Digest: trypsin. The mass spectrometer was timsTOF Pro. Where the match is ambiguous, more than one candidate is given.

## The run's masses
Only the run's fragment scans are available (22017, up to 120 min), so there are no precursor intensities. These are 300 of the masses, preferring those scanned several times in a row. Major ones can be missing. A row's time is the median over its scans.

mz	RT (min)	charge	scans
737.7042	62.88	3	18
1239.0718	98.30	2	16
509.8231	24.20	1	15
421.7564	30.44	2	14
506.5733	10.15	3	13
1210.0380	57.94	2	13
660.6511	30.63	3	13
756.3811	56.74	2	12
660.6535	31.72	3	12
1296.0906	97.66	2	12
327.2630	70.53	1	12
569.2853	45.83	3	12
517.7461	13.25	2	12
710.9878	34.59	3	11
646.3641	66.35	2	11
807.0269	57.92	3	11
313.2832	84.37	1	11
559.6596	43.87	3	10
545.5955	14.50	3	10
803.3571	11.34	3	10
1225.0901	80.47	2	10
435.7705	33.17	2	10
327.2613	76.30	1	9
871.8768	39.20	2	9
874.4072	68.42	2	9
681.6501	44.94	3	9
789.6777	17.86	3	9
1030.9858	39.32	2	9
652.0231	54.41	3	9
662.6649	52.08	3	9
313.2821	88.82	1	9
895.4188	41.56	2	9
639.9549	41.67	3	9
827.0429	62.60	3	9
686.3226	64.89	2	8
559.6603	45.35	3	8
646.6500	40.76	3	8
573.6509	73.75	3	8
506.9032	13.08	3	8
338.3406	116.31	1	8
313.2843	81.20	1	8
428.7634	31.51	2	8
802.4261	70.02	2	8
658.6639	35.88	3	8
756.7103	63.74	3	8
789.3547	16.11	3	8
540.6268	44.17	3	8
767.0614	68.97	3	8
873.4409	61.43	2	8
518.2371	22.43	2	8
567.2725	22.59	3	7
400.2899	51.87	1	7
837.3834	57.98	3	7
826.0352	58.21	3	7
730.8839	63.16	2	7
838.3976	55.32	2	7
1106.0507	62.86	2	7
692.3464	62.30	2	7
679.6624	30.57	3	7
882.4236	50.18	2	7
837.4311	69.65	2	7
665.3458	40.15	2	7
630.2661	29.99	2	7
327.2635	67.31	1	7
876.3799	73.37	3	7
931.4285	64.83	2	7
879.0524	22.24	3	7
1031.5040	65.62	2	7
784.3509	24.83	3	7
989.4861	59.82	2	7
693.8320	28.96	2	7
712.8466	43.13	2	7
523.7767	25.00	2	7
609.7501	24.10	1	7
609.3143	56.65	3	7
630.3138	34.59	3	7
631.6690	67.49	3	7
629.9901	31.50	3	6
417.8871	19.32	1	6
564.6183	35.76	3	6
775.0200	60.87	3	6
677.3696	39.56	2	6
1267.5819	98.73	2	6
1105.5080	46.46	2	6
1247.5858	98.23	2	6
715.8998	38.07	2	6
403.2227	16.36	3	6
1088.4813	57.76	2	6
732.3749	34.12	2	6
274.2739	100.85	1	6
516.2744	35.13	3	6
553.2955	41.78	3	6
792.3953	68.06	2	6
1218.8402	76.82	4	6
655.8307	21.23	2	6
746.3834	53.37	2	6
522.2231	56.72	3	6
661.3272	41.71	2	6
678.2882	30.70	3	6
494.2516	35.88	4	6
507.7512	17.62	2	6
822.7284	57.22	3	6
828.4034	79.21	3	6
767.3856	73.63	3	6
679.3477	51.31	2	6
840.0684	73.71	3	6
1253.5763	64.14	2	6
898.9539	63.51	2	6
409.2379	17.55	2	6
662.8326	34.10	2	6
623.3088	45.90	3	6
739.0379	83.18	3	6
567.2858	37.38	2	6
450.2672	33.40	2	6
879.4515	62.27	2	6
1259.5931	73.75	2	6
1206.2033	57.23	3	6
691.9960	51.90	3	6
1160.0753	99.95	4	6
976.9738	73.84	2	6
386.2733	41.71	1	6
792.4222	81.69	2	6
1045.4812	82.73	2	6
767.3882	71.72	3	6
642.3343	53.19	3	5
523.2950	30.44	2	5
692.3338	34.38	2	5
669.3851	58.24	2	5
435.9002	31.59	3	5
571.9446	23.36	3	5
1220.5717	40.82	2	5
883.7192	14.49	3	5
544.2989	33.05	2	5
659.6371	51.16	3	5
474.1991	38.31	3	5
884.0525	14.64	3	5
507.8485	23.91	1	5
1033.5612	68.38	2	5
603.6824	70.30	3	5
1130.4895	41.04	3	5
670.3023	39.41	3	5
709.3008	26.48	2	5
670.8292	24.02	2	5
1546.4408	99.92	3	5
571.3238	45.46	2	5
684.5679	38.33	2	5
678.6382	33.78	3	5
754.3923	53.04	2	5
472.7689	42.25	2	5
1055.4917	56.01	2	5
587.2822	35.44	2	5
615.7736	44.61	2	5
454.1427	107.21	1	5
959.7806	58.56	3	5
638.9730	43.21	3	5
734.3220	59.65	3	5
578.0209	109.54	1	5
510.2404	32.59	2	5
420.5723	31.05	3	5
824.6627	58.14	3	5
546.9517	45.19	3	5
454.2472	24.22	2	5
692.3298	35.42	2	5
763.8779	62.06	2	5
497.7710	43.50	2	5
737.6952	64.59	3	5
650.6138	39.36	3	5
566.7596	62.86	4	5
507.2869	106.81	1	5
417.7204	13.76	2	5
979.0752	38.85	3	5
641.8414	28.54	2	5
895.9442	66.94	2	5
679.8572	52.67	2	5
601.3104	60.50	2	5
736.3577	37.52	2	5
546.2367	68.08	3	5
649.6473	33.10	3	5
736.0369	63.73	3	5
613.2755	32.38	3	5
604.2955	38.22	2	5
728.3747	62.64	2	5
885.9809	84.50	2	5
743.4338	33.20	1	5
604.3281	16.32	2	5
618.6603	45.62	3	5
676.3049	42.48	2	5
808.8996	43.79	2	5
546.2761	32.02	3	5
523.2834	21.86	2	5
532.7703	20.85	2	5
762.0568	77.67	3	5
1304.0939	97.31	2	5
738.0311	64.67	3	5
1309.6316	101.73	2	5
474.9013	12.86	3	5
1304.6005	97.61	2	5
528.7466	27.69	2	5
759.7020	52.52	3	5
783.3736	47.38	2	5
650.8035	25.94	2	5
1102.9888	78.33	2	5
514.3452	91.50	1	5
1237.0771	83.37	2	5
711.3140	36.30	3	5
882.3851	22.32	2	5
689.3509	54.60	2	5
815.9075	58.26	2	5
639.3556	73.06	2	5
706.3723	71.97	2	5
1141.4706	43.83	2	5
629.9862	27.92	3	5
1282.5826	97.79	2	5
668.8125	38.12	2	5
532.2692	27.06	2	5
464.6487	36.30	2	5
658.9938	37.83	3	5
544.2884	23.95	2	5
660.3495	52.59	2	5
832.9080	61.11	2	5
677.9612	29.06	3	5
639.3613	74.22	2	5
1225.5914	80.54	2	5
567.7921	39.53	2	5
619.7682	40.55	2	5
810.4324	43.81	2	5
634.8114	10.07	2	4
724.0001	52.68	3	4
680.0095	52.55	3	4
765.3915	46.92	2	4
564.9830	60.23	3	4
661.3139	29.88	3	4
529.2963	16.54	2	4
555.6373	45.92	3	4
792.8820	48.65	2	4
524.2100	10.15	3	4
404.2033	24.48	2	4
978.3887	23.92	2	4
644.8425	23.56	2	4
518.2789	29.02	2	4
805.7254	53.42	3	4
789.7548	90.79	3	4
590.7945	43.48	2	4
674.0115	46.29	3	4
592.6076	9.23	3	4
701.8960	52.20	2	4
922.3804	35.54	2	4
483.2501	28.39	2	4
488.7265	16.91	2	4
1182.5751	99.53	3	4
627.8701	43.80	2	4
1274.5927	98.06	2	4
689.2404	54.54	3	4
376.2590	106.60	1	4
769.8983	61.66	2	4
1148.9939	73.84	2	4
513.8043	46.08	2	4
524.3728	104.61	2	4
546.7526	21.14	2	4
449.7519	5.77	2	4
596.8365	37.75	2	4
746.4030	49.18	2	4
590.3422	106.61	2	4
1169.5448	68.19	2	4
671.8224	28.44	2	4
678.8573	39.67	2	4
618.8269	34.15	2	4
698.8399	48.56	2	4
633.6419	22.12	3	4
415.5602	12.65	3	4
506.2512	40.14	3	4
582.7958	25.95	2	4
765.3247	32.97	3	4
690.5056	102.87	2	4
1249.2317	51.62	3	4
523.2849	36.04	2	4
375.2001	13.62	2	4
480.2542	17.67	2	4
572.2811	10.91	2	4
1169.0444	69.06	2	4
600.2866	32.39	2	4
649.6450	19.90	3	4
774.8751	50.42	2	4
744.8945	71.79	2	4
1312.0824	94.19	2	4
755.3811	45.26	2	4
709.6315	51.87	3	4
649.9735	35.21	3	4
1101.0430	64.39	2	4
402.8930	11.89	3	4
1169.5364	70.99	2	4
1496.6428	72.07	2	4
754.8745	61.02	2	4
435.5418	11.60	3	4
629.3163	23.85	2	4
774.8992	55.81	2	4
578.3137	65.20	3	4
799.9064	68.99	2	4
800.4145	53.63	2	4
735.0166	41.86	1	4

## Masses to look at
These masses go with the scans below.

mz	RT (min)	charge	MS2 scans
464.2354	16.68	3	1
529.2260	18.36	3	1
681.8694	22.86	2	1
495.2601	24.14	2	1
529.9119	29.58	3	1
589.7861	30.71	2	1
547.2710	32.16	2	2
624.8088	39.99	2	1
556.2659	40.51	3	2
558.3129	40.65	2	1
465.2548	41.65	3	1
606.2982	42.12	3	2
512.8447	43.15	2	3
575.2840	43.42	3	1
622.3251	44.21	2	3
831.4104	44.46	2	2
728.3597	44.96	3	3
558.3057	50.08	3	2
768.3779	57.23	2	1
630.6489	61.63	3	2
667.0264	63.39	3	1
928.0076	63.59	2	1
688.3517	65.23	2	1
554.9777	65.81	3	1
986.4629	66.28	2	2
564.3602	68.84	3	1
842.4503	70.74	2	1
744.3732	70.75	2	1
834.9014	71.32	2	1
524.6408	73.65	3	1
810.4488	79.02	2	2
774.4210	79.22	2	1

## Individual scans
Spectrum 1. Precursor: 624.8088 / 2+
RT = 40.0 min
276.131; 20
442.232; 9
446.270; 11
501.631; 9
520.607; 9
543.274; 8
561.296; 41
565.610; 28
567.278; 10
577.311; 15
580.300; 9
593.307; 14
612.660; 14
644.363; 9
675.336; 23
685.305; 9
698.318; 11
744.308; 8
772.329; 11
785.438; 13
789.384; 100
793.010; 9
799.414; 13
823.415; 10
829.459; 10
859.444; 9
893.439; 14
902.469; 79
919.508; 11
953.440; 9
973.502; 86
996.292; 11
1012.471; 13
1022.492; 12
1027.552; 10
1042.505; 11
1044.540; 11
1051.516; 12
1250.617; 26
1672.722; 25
Top candidate: GFAAINNDGTLR
Confidence in the match: high
Peak labels: y4 = 446.270; y5 = 561.296; y6 = 675.336; y7 = 789.384; y8 = 902.469; y9 = 973.502; y10 = 1044.540; b3 = 276.131

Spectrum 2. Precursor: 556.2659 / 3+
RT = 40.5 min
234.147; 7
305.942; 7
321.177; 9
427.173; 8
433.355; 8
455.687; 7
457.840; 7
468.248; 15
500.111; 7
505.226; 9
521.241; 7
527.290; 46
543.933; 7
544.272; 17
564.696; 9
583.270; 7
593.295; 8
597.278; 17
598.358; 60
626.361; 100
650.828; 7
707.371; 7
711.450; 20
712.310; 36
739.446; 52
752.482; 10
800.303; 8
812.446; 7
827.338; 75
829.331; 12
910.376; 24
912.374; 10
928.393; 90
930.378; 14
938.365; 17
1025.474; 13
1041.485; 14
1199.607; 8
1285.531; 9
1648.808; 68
Top candidate: LREAGVLTDDEFSSK
Confidence in the match: high
Peak labels: y2 = 234.147; y3 = 321.177; y4 = 468.248; y5 = 597.278; y6 = 712.310; y7 = 827.338; y8 = 928.393; y9 = 1041.485; y9++ = 521.241; b5 = 527.290; b6 = 626.361; b7 = 739.446; b11 = 1199.607; y8-H2O = 910.376; y8-H2O++ = 455.687; a7 = 711.450

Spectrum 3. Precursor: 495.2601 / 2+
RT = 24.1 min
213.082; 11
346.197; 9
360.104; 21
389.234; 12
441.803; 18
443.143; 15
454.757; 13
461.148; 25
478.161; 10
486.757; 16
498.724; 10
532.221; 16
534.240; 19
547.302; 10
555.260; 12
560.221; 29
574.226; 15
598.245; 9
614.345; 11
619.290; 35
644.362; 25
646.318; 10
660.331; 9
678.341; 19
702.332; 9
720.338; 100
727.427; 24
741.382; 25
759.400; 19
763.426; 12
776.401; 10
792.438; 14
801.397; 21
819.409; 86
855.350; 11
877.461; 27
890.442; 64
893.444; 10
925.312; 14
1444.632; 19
Top candidate: VAVTDDEIK
Confidence in the match: very high
Peak labels: y3 = 389.234; y5 = 619.290; y6 = 720.338; y7 = 819.409; y8 = 890.442; y6-H2O = 702.332; y7-H2O = 801.397; internal DDE = 360.104; internal TDDE = 461.148

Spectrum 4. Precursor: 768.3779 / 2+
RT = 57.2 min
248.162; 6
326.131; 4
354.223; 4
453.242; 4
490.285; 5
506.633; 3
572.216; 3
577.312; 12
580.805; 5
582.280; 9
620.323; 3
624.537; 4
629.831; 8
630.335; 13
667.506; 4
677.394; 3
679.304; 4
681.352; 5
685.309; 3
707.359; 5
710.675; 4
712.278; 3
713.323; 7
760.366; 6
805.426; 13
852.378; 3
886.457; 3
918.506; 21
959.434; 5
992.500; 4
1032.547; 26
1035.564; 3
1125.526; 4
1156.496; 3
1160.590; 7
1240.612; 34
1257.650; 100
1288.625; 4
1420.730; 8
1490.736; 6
Top candidate: unidentified

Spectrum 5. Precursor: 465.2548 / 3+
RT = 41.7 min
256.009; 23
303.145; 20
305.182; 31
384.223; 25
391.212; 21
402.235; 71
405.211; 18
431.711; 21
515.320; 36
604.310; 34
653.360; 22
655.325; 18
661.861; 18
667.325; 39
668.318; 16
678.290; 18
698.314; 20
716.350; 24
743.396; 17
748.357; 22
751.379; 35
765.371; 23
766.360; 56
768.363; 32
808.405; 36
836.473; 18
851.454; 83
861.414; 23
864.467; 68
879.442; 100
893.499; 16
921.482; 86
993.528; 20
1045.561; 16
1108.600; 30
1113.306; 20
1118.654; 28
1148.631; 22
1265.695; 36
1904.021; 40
Top candidate: AGFGRNYLIPTGK
Confidence in the match: very high
Peak labels: y3 = 305.182; y4 = 402.235; y5 = 515.320; y11 = 1265.695; y12++ = 661.861; b7 = 766.360; b8 = 879.442; y4-H2O = 384.223; b7-H2O = 748.357; b8-NH3++ = 431.711; a8 = 851.454

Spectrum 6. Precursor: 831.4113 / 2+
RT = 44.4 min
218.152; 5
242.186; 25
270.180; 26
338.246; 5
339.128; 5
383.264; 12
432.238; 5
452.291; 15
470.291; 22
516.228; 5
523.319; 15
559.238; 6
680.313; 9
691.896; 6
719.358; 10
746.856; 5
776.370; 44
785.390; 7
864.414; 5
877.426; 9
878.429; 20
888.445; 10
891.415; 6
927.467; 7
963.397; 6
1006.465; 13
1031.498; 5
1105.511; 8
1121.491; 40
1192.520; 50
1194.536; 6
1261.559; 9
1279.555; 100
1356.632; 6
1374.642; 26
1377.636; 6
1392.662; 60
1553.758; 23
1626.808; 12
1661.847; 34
Top candidate: (+57.02)-IVISADETGSAEDVAK
Confidence in the match: moderate
Peak labels: y2 = 218.152; y4 = 432.238; y7 = 719.358; y8 = 776.370; y9 = 877.426; y10 = 1006.465; y11 = 1121.491; y12 = 1192.520; y13 = 1279.555; y14 = 1392.662; b2 = 270.180; b3 = 383.264; b4 = 470.291; b7 = 785.390; y13-H2O = 1261.559; y14-H2O = 1374.642; b4-H2O = 452.291; b5-H2O = 523.319; a2 = 242.186

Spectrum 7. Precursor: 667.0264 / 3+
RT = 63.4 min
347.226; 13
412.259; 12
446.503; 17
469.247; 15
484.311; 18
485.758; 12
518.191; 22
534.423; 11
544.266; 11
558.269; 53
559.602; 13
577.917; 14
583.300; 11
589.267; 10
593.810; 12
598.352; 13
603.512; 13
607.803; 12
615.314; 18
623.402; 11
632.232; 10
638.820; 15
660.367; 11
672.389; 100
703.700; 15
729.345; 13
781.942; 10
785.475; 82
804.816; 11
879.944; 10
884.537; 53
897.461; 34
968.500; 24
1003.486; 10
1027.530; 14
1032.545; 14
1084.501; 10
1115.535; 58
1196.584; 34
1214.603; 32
Top candidate: IKLENPSDAM(+15.99)VLPEVISK
Confidence in the match: high
Peak labels: y3 = 347.226; y6 = 672.389; y7 = 785.475; y8 = 884.537; b4 = 484.311; b5 = 598.352; b8 = 897.461; b9 = 968.500; b10 = 1115.535; b10++ = 558.269; b11 = 1214.603; b11++ = 607.803; b11-H2O = 1196.584; internal PSDAM(+15.99) = 518.191

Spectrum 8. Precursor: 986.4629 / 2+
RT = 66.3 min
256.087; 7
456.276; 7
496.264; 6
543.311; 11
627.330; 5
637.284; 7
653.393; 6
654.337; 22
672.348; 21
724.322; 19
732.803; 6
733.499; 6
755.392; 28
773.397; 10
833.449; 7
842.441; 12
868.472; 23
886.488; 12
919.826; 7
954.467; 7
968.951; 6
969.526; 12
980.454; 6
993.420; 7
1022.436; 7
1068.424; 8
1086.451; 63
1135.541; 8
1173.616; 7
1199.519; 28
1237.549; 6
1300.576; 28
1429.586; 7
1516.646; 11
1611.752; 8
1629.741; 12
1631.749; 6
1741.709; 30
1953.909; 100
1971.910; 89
Top candidate: AASILSETITNM(+15.99)SFEDAR
Confidence in the match: very high
Peak labels: y5 = 637.284; y6 = 724.322; y9 = 1086.451; y10 = 1199.519; y11 = 1300.576; y13 = 1516.646; y14 = 1629.741; b5 = 456.276; b6 = 543.311; b7 = 672.348; b8 = 773.397; b9 = 886.488; b15 = 1611.752; y9-H2O = 1068.424; b7-H2O = 654.337; b8-H2O = 755.392; b9-H2O = 868.472; b10-H2O = 969.526; precursor-CH4SO++ = 954.467; precursor = 1971.910

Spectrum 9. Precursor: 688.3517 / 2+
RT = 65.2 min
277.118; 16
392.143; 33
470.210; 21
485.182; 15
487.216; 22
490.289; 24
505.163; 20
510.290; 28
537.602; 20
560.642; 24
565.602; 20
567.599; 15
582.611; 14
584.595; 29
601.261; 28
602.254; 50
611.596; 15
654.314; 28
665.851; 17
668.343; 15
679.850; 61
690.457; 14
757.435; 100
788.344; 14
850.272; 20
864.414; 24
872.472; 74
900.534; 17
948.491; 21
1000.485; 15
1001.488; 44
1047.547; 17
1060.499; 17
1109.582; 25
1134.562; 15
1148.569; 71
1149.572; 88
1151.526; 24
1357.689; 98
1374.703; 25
Top candidate: QVFEDPVAELTK
Confidence in the match: high
Peak labels: y4 = 490.289; y7 = 757.435; y8 = 872.472; y10 = 1148.569; b4-NH3 = 487.216; b5-H2O = 601.261; b5-NH3 = 602.254; precursor-NH3++ = 679.850; internal FED = 392.143; internal PVAEL = 510.290; y10 iso1 = 1149.572

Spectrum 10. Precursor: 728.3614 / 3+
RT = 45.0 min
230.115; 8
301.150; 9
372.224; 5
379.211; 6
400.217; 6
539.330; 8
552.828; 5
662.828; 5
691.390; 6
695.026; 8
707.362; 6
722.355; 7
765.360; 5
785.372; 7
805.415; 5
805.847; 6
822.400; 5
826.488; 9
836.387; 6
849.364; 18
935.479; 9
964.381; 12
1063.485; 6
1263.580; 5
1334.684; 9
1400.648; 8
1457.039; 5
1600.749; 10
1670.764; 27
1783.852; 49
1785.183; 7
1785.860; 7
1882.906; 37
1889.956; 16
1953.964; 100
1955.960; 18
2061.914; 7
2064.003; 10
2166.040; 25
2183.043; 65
Top candidate: TQAVIAAQHLSVDPARTEM(+15.99)E
Confidence in the match: high
Peak labels: y7 = 849.364; y8 = 964.381; y9 = 1063.485; y11 = 1263.580; y12 = 1400.648; y15 = 1670.764; y16 = 1783.852; y17 = 1882.906; y18 = 1953.964; b2 = 230.115; b3 = 301.150; b4 = 400.217; b13 = 1334.684; y7-CH4SO = 785.372; y18-CH4SO = 1889.956; y19-H2O = 2064.003; b14-H2O++ = 707.362; a4 = 372.224; precursor-H2O+++ = 722.355

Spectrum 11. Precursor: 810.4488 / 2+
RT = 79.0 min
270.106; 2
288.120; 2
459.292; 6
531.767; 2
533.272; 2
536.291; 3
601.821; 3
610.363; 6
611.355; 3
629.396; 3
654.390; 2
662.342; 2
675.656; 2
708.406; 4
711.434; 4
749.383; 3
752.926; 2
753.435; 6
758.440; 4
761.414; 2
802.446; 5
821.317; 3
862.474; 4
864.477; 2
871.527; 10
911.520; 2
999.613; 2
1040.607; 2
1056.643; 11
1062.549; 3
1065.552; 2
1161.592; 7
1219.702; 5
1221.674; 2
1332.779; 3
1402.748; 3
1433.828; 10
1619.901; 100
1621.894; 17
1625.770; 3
Top candidate: DATLYGKLEAVLQAK
Confidence in the match: very high
Peak labels: y4 = 459.292; y6 = 629.396; y7 = 758.440; y8 = 871.527; y9 = 999.613; y10 = 1056.643; y11 = 1219.702; y11++ = 610.363; y12 = 1332.779; y13 = 1433.828; y14++ = 752.926; b3 = 288.120; b7 = 749.383; b8 = 862.474; b10 = 1062.549; b10++ = 531.767; b11 = 1161.592; b13 = 1402.748; y13-H2O++ = 708.406; b3-H2O = 270.106; precursor = 1619.901

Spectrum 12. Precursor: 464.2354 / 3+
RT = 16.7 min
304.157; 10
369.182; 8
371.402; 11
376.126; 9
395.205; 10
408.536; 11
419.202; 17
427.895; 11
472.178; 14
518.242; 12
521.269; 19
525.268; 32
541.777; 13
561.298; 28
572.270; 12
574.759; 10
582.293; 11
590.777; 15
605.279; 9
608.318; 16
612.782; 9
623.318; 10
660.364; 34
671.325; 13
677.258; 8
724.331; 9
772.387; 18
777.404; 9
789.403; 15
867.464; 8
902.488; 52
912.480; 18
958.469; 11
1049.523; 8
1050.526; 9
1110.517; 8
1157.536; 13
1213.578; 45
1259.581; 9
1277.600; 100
Top candidate: INNM(+15.99)LEVEREK
Confidence in the match: very high
Peak labels: y4 = 561.298; y5 = 660.364; y6 = 789.403; y6++ = 395.205; y7 = 902.488; y8 = 1049.523; y8++ = 525.268; y9++ = 582.293; y10 = 1277.600; y6-NH3 = 772.387; y10-H2O = 1259.581; b4-NH3 = 472.178; internal NNM(+15.99) = 376.126; y8 iso1 = 1050.526

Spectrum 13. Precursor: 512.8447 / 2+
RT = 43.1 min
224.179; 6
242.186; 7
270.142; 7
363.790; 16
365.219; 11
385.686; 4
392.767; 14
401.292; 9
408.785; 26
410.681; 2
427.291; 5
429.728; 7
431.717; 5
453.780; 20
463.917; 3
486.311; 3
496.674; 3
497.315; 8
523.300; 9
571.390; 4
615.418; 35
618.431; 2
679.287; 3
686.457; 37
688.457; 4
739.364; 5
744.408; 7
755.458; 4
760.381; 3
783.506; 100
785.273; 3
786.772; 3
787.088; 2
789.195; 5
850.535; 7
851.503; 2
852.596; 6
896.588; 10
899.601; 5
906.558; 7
Top candidate: KLPATILLR
Confidence in the match: high
Peak labels: y3 = 401.292; y5 = 615.418; y6 = 686.457; y7 = 783.506; y8 = 896.588; b2 = 242.186; b2-H2O = 224.179; internal PAT = 270.142

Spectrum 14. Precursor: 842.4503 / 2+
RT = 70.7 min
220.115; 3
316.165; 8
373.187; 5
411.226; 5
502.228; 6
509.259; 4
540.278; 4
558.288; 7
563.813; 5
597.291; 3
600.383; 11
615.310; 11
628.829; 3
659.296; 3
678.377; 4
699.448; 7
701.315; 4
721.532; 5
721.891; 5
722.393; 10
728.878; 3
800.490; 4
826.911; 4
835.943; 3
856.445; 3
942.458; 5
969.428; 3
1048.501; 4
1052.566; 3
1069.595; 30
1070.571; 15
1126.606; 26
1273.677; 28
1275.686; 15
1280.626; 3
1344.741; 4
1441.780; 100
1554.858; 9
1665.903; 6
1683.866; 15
Top candidate: EIPAFGPGDTVVVQVR
Confidence in the match: very high
Peak labels: y5 = 600.383; y6 = 699.448; y7 = 800.490; y10 = 1069.595; y11 = 1126.606; y11++ = 563.813; y12 = 1273.677; y13 = 1344.741; y14 = 1441.780; y15 = 1554.858; b4 = 411.226; b5 = 558.288; b6 = 615.310; y10-NH3 = 1052.566; y12-NH3++ = 628.829; b5-H2O = 540.278; internal PAF = 316.165; internal PAFG = 373.187

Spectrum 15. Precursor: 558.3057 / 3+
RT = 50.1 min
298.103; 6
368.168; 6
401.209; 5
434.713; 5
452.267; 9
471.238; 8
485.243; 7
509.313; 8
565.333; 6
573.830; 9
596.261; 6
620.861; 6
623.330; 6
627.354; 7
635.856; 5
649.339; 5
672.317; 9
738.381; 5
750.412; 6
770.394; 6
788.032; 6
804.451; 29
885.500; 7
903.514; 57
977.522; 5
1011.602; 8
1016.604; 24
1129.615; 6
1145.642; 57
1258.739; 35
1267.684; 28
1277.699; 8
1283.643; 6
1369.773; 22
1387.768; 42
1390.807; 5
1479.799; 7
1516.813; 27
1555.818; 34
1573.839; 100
Top candidate: VGEEIEIVGIRETTK
Confidence in the match: very high
Peak labels: y7 = 804.451; y8 = 903.514; y8++ = 452.267; y9 = 1016.604; y10 = 1145.642; y11 = 1258.739; y12 = 1387.768; y13 = 1516.813; y14 = 1573.839; b7 = 770.394; y8-H2O = 885.500; y11-H2O++ = 620.861; y12-H2O = 1369.773; y13-NH3++ = 750.412; y14-H2O = 1555.818

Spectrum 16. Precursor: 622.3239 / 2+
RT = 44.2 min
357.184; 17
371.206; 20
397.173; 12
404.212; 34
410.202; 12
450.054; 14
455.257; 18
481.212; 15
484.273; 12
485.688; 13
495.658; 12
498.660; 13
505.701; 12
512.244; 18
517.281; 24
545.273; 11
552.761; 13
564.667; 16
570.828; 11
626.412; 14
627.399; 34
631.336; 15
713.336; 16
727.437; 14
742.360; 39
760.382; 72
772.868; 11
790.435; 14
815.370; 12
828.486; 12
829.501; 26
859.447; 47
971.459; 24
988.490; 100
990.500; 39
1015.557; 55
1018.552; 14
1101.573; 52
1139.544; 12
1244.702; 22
Top candidate: AAIEVENLADAK
Confidence in the match: very high
Peak labels: y4 = 404.212; y6 = 631.336; y7 = 760.382; y8 = 859.447; y9 = 988.490; y10 = 1101.573; b5 = 484.273; y9-NH3 = 971.459

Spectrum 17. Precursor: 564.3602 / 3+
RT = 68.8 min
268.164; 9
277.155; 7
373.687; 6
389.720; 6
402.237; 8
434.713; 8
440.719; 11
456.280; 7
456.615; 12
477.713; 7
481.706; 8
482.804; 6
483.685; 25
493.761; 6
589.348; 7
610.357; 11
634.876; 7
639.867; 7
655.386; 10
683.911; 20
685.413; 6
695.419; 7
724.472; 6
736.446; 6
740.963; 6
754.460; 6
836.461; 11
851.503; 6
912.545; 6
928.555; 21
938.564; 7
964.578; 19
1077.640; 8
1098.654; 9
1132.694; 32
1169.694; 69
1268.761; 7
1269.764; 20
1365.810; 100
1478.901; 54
Top candidate: IVIPVAGLGTRVLPASK
Confidence in the match: high
Peak labels: y4 = 402.237; y9 = 928.555; y11 = 1098.654; y12 = 1169.694; y13 = 1268.761; y13++ = 634.876; y14 = 1365.810; y15 = 1478.901; internal PVA = 268.164

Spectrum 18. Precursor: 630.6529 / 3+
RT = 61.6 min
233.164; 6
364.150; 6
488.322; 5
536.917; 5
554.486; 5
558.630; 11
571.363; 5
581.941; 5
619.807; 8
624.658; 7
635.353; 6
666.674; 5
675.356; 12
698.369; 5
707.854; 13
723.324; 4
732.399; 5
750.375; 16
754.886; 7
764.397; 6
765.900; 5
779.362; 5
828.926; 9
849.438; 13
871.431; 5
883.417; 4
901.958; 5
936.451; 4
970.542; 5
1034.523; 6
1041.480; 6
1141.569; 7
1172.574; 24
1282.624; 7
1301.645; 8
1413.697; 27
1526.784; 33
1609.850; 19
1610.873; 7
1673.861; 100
Top candidate: SEFLLEHGQVDM(+15.99)IISR
Confidence in the match: very high
Peak labels: y4 = 488.322; y5 = 635.353; y6 = 750.375; y7 = 849.438; y9 = 1034.523; y12 = 1413.697; y13 = 1526.784; y14 = 1673.861; y15++ = 901.958; b3 = 364.150; b9 = 1041.480; y11-H2O = 1282.624; y12-H2O++ = 698.369; y13-H2O++ = 754.886; y14-CH4SO = 1609.850; y14-NH3++ = 828.926; precursor-H2O+++ = 624.658

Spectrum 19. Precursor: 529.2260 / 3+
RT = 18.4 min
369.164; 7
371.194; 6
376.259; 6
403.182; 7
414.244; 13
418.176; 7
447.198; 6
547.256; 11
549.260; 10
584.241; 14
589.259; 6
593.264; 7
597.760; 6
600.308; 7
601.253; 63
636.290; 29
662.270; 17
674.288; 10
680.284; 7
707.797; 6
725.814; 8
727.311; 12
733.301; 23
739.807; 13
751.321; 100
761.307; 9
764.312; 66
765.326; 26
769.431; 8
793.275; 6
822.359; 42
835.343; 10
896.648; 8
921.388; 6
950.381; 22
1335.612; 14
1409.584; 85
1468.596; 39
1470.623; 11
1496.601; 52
Top candidate: DRVDDYADSRSESA
Confidence in the match: very high
Peak labels: y5 = 549.260; y6 = 636.290; y7 = 751.321; y8 = 822.359; y13 = 1470.623; b3 = 371.194; b5 = 601.253; b6 = 764.312; b7 = 835.343; b7++ = 418.176; b8 = 950.381; b12 = 1409.584; b13 = 1496.601; y7-H2O = 733.301; y13-NH3++ = 727.311; b5-NH3 = 584.241; b13-H2O++ = 739.807

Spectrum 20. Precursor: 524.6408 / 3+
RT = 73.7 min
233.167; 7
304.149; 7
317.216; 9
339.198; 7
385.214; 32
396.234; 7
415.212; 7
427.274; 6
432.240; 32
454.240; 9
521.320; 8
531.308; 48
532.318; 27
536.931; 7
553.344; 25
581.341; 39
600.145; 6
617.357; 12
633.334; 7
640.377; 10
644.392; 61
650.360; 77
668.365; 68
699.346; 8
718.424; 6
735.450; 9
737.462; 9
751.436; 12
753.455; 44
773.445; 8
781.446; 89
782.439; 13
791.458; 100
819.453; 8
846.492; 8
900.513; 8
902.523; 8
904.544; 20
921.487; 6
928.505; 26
Top candidate: ERVPVSIFLVN(+0.98)GIK
Confidence in the match: very high
Peak labels: y3 = 317.216; y4 = 432.240; y5 = 531.308; y6 = 644.392; y7 = 791.458; y7++ = 396.234; y8 = 904.544; b3 = 385.214; b5 = 581.341; b6 = 668.365; b7 = 781.446; b8 = 928.505; y4-NH3 = 415.212; b6-H2O = 650.360; a5 = 553.344; a7 = 753.455

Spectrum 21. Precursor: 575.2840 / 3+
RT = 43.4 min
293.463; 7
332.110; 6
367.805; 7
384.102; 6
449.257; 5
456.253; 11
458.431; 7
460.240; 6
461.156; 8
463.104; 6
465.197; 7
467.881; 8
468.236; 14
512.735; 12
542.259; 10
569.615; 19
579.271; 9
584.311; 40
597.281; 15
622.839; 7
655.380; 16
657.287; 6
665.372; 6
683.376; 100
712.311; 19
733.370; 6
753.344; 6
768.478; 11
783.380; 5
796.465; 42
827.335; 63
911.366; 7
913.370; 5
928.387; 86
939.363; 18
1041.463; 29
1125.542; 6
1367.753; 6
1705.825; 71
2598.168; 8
Relative to scan 2, this peptide measures about 57.05 Da heavier. Recurring here: scan 2's y4, y5, y6, y7, y8 and y9.
Top candidate: (+57.02)-LREAGVLTDDEFSSK
Confidence in the match: moderate
Competing matches: LRE(+57.02)AGVLTDDEFSSK, very low
Too few site-determining ions to place the modification firmly.
Peak labels (first sequence): y4 = 468.236; y5 = 597.281; y6 = 712.311; y7 = 827.335; y8 = 928.387; y9 = 1041.463; b3 = 456.253; b5 = 584.311; b6 = 683.376; b7 = 796.465; b8++ = 449.257; y5-H2O = 579.271; y8-NH3 = 911.366; b6-H2O = 665.372; a6 = 655.380; precursor-NH3+++ = 569.615

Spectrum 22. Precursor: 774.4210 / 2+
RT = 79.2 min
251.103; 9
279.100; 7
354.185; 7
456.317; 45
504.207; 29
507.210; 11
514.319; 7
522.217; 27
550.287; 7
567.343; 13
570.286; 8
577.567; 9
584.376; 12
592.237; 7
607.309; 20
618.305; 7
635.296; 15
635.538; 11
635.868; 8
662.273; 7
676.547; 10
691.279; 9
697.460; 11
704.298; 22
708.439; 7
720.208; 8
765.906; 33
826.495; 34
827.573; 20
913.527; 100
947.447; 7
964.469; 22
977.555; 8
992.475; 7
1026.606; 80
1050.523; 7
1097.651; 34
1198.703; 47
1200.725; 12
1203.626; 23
Top candidate: DYATAISELQPLVK
Confidence in the match: very high
Peak labels: y4 = 456.317; y5 = 584.376; y6 = 697.460; y7 = 826.495; y8 = 913.527; y9 = 1026.606; y10 = 1097.651; y11 = 1198.703; b2 = 279.100; b5 = 522.217; b6 = 635.296; b9 = 964.469; y5-NH3 = 567.343; b5-H2O = 504.207; a2 = 251.103; a6 = 607.309; precursor-NH3++ = 765.906

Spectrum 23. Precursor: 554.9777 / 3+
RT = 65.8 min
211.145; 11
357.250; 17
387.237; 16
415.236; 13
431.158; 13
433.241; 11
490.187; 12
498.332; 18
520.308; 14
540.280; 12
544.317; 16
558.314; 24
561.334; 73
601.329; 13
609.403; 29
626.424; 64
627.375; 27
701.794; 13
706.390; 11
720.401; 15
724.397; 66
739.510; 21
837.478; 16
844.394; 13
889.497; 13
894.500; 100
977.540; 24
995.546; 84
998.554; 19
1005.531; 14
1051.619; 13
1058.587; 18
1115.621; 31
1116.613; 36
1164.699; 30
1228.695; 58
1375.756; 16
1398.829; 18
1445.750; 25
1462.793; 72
Top candidate: TVSFIGGM(+15.99)DIPLIRK
Confidence in the match: very high
Peak labels: y5 = 626.424; y6 = 739.510; y9 = 1058.587; y10 = 1115.621; y10++ = 558.314; y11 = 1228.695; y12 = 1375.756; y13 = 1462.793; y5-NH3 = 609.403; y10-CH4SO = 1051.619; y11-CH4SO = 1164.699; y13-NH3 = 1445.750

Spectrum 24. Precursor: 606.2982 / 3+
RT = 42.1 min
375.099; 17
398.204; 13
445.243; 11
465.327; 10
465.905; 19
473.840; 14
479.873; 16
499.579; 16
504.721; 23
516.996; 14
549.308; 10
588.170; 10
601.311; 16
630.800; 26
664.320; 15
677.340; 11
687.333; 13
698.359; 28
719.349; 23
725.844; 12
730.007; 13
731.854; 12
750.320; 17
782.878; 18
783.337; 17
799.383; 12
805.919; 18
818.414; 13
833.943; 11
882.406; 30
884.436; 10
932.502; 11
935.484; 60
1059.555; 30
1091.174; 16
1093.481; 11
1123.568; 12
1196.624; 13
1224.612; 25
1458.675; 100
Top candidate: SGTLPTHQIVGM(+15.99)GEAFR
Confidence in the match: high
Peak labels: y7 = 783.337; y8 = 882.406; y11++ = 630.800; b9 = 935.484

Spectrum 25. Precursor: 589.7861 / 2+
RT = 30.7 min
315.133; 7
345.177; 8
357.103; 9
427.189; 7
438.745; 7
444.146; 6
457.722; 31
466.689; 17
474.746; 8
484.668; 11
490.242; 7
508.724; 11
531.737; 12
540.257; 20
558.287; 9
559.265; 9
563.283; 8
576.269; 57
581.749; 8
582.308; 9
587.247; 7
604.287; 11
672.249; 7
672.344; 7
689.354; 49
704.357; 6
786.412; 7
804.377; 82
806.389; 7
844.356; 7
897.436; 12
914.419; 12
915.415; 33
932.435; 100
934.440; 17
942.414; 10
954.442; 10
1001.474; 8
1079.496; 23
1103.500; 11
Top candidate: VFQDLSNEAR
Confidence in the match: very high
Peak labels: y5 = 576.269; y6 = 689.354; y6++ = 345.177; y8 = 932.435; y9 = 1079.496; y9++ = 540.257; b7 = 804.377; y8-H2O = 914.419; y8-H2O++ = 457.722; y9-NH3++ = 531.737; b6-H2O = 672.344; b8-H2O = 915.415

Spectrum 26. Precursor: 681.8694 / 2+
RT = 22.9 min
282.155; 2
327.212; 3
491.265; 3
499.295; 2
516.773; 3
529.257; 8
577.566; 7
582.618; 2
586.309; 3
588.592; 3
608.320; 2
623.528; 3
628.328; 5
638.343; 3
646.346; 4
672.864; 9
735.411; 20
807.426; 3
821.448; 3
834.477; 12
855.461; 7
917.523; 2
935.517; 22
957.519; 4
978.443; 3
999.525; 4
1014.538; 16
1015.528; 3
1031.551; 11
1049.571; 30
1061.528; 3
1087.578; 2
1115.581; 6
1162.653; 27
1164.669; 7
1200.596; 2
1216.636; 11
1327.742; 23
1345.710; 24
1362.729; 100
Top candidate: AELNTVARPYTK
Confidence in the match: very high
Peak labels: y6 = 735.411; y7 = 834.477; y8 = 935.517; y9 = 1049.571; y10 = 1162.653; y11++ = 646.346; b5 = 529.257; b6 = 628.328; b8 = 855.461; b10 = 1115.581; b11 = 1216.636; y8-H2O = 917.523; y9-H2O = 1031.551; y9-NH3++ = 516.773; a10 = 1087.578; precursor-H2O++ = 672.864; precursor = 1362.729; internal VAR = 327.212

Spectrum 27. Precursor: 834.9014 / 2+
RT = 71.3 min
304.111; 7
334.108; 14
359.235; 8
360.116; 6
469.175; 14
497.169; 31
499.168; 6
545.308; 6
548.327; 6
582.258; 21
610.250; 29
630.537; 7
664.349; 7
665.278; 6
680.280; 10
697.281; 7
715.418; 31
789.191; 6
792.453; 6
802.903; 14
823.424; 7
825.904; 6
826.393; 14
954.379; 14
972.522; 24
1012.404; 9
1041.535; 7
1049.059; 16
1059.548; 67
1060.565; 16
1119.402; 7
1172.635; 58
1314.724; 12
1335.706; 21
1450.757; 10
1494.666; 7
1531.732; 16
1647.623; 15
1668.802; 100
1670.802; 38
Top candidate: M(+15.99)ADYISQEGLWAIR
Confidence in the match: very high
Peak labels: y3 = 359.235; y4 = 545.308; y6 = 715.418; y8 = 972.522; y9 = 1059.548; y10 = 1172.635; y11 = 1335.706; b3 = 334.108; b4 = 497.169; b5 = 610.250; b6 = 697.281; b8 = 954.379; b13 = 1494.666; y9-H2O = 1041.535; a4 = 469.175; a5 = 582.258; precursor-CH4SO++ = 802.903; precursor-H2O++ = 825.904; precursor-NH3++ = 826.393; precursor = 1668.802

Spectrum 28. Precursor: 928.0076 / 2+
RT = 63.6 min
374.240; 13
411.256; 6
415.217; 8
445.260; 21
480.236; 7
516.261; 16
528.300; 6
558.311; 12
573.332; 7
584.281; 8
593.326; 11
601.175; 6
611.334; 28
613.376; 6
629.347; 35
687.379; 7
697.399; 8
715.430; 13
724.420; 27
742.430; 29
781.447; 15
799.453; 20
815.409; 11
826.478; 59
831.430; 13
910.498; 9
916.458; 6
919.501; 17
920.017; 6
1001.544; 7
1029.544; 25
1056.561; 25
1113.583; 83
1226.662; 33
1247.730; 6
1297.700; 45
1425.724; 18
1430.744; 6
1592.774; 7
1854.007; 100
Top candidate: ITTIEAIGETPVGQAVQK
Confidence in the match: high
Peak labels: y3 = 374.240; y5 = 573.332; y8 = 826.478; y10 = 1056.561; y11 = 1113.583; y12 = 1226.662; y13 = 1297.700; b5 = 558.311; b6 = 629.347; b7 = 742.430; b8 = 799.453; b10 = 1029.544; b4-H2O = 411.256; b6-H2O = 611.334; b7-H2O = 724.420; b8-H2O = 781.447; a10 = 1001.544; precursor-NH3++ = 919.501; internal TIEA = 415.217

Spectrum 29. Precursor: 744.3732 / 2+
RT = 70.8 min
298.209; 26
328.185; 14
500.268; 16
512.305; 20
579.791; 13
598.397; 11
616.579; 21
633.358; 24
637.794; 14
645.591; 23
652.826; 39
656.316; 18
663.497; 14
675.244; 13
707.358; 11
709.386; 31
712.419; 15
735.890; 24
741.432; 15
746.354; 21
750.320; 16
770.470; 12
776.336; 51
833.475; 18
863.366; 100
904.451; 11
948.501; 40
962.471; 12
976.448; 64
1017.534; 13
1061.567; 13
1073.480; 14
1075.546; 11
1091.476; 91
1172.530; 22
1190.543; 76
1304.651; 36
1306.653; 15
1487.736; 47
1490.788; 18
Top candidate: LALVDLSEDDLER
Confidence in the match: high
Peak labels: y6 = 776.336; y7 = 863.366; y8 = 976.448; y9 = 1091.476; y10 = 1190.543; b3 = 298.209; b5 = 512.305; b7 = 712.419; y10-H2O = 1172.530; internal LVD = 328.185

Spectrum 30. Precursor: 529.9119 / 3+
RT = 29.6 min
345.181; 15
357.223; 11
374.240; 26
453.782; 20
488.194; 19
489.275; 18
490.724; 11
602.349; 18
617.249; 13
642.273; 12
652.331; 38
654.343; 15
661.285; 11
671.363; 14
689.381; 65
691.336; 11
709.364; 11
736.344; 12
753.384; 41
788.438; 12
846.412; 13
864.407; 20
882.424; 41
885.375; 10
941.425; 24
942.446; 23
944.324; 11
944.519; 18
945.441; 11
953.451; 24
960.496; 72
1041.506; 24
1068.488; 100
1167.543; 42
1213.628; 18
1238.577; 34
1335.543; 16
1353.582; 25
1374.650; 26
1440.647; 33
Top candidate: FSDAVDAETYDARK
Confidence in the match: very high
Peak labels: y4 = 489.275; y5 = 652.331; y6 = 753.384; y7 = 882.424; y8 = 953.451; y9 = 1068.488; y10 = 1167.543; y11 = 1238.577; y13 = 1440.647; y3-NH3 = 357.223; y6-NH3 = 736.344; y7-H2O = 864.407; b6-H2O = 617.249

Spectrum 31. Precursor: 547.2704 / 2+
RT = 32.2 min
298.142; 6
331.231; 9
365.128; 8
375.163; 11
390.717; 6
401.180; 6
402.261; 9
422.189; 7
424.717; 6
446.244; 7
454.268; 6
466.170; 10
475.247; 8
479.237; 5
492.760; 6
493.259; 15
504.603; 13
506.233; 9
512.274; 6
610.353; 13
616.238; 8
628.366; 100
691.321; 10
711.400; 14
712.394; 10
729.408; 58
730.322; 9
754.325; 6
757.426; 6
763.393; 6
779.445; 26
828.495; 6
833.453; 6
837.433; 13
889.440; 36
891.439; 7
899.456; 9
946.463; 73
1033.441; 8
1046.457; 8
Top candidate: FGC(+57.02)TPEALAK
Confidence in the match: very high
Peak labels: y3 = 331.231; y4 = 402.261; y6 = 628.366; y7 = 729.408; y8 = 889.440; y9 = 946.463; b3 = 365.128; b4 = 466.170; y6-H2O = 610.353; y7-H2O = 711.400; y7-NH3 = 712.394

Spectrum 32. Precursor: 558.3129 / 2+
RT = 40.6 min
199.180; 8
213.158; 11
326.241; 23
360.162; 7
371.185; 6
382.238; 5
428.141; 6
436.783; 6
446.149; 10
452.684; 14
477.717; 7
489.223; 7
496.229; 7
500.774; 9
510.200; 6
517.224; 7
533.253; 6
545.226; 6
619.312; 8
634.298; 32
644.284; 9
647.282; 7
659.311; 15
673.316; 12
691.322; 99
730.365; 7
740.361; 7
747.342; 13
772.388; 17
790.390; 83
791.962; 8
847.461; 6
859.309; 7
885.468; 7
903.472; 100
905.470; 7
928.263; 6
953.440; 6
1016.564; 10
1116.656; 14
Top candidate: VLLVGTGDDVK
Confidence in the match: very high
Peak labels: y5 = 533.253; y6 = 634.298; y7 = 691.322; y8 = 790.390; y9 = 903.472; y10 = 1016.564; b2 = 213.158; b3 = 326.241; y7-H2O = 673.316; y9-H2O = 885.468

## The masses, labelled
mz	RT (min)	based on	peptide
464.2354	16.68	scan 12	INNM(+15.99)LEVEREK
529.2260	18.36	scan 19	DRVDDYADSRSESA
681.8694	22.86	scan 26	AELNTVARPYTK
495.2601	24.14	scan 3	VAVTDDEIK
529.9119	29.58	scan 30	FSDAVDAETYDARK
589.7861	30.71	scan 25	VFQDLSNEAR
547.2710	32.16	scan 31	FGC(+57.02)TPEALAK
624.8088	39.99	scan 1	GFAAINNDGTLR
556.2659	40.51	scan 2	LREAGVLTDDEFSSK
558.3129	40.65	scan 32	VLLVGTGDDVK
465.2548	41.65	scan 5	AGFGRNYLIPTGK
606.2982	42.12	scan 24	SGTLPTHQIVGM(+15.99)GEAFR
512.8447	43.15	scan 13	KLPATILLR
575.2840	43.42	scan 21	(+57.02)-LREAGVLTDDEFSSK (uncertain)
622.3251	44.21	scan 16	AAIEVENLADAK
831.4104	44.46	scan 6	(+57.02)-IVISADETGSAEDVAK (uncertain)
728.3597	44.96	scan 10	TQAVIAAQHLSVDPARTEM(+15.99)E
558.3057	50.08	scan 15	VGEEIEIVGIRETTK
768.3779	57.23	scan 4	not assigned
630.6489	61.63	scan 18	SEFLLEHGQVDM(+15.99)IISR
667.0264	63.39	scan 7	IKLENPSDAM(+15.99)VLPEVISK
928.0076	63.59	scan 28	ITTIEAIGETPVGQAVQK
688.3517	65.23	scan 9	QVFEDPVAELTK
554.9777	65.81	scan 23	TVSFIGGM(+15.99)DIPLIRK
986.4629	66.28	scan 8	AASILSETITNM(+15.99)SFEDAR
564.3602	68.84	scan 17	IVIPVAGLGTRVLPASK
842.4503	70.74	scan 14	EIPAFGPGDTVVVQVR
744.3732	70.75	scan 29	LALVDLSEDDLER
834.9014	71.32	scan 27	M(+15.99)ADYISQEGLWAIR
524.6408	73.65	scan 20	ERVPVSIFLVN(+0.98)GIK
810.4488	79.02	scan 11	DATLYGKLEAVLQAK
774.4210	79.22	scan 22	DYATAISELQPLVK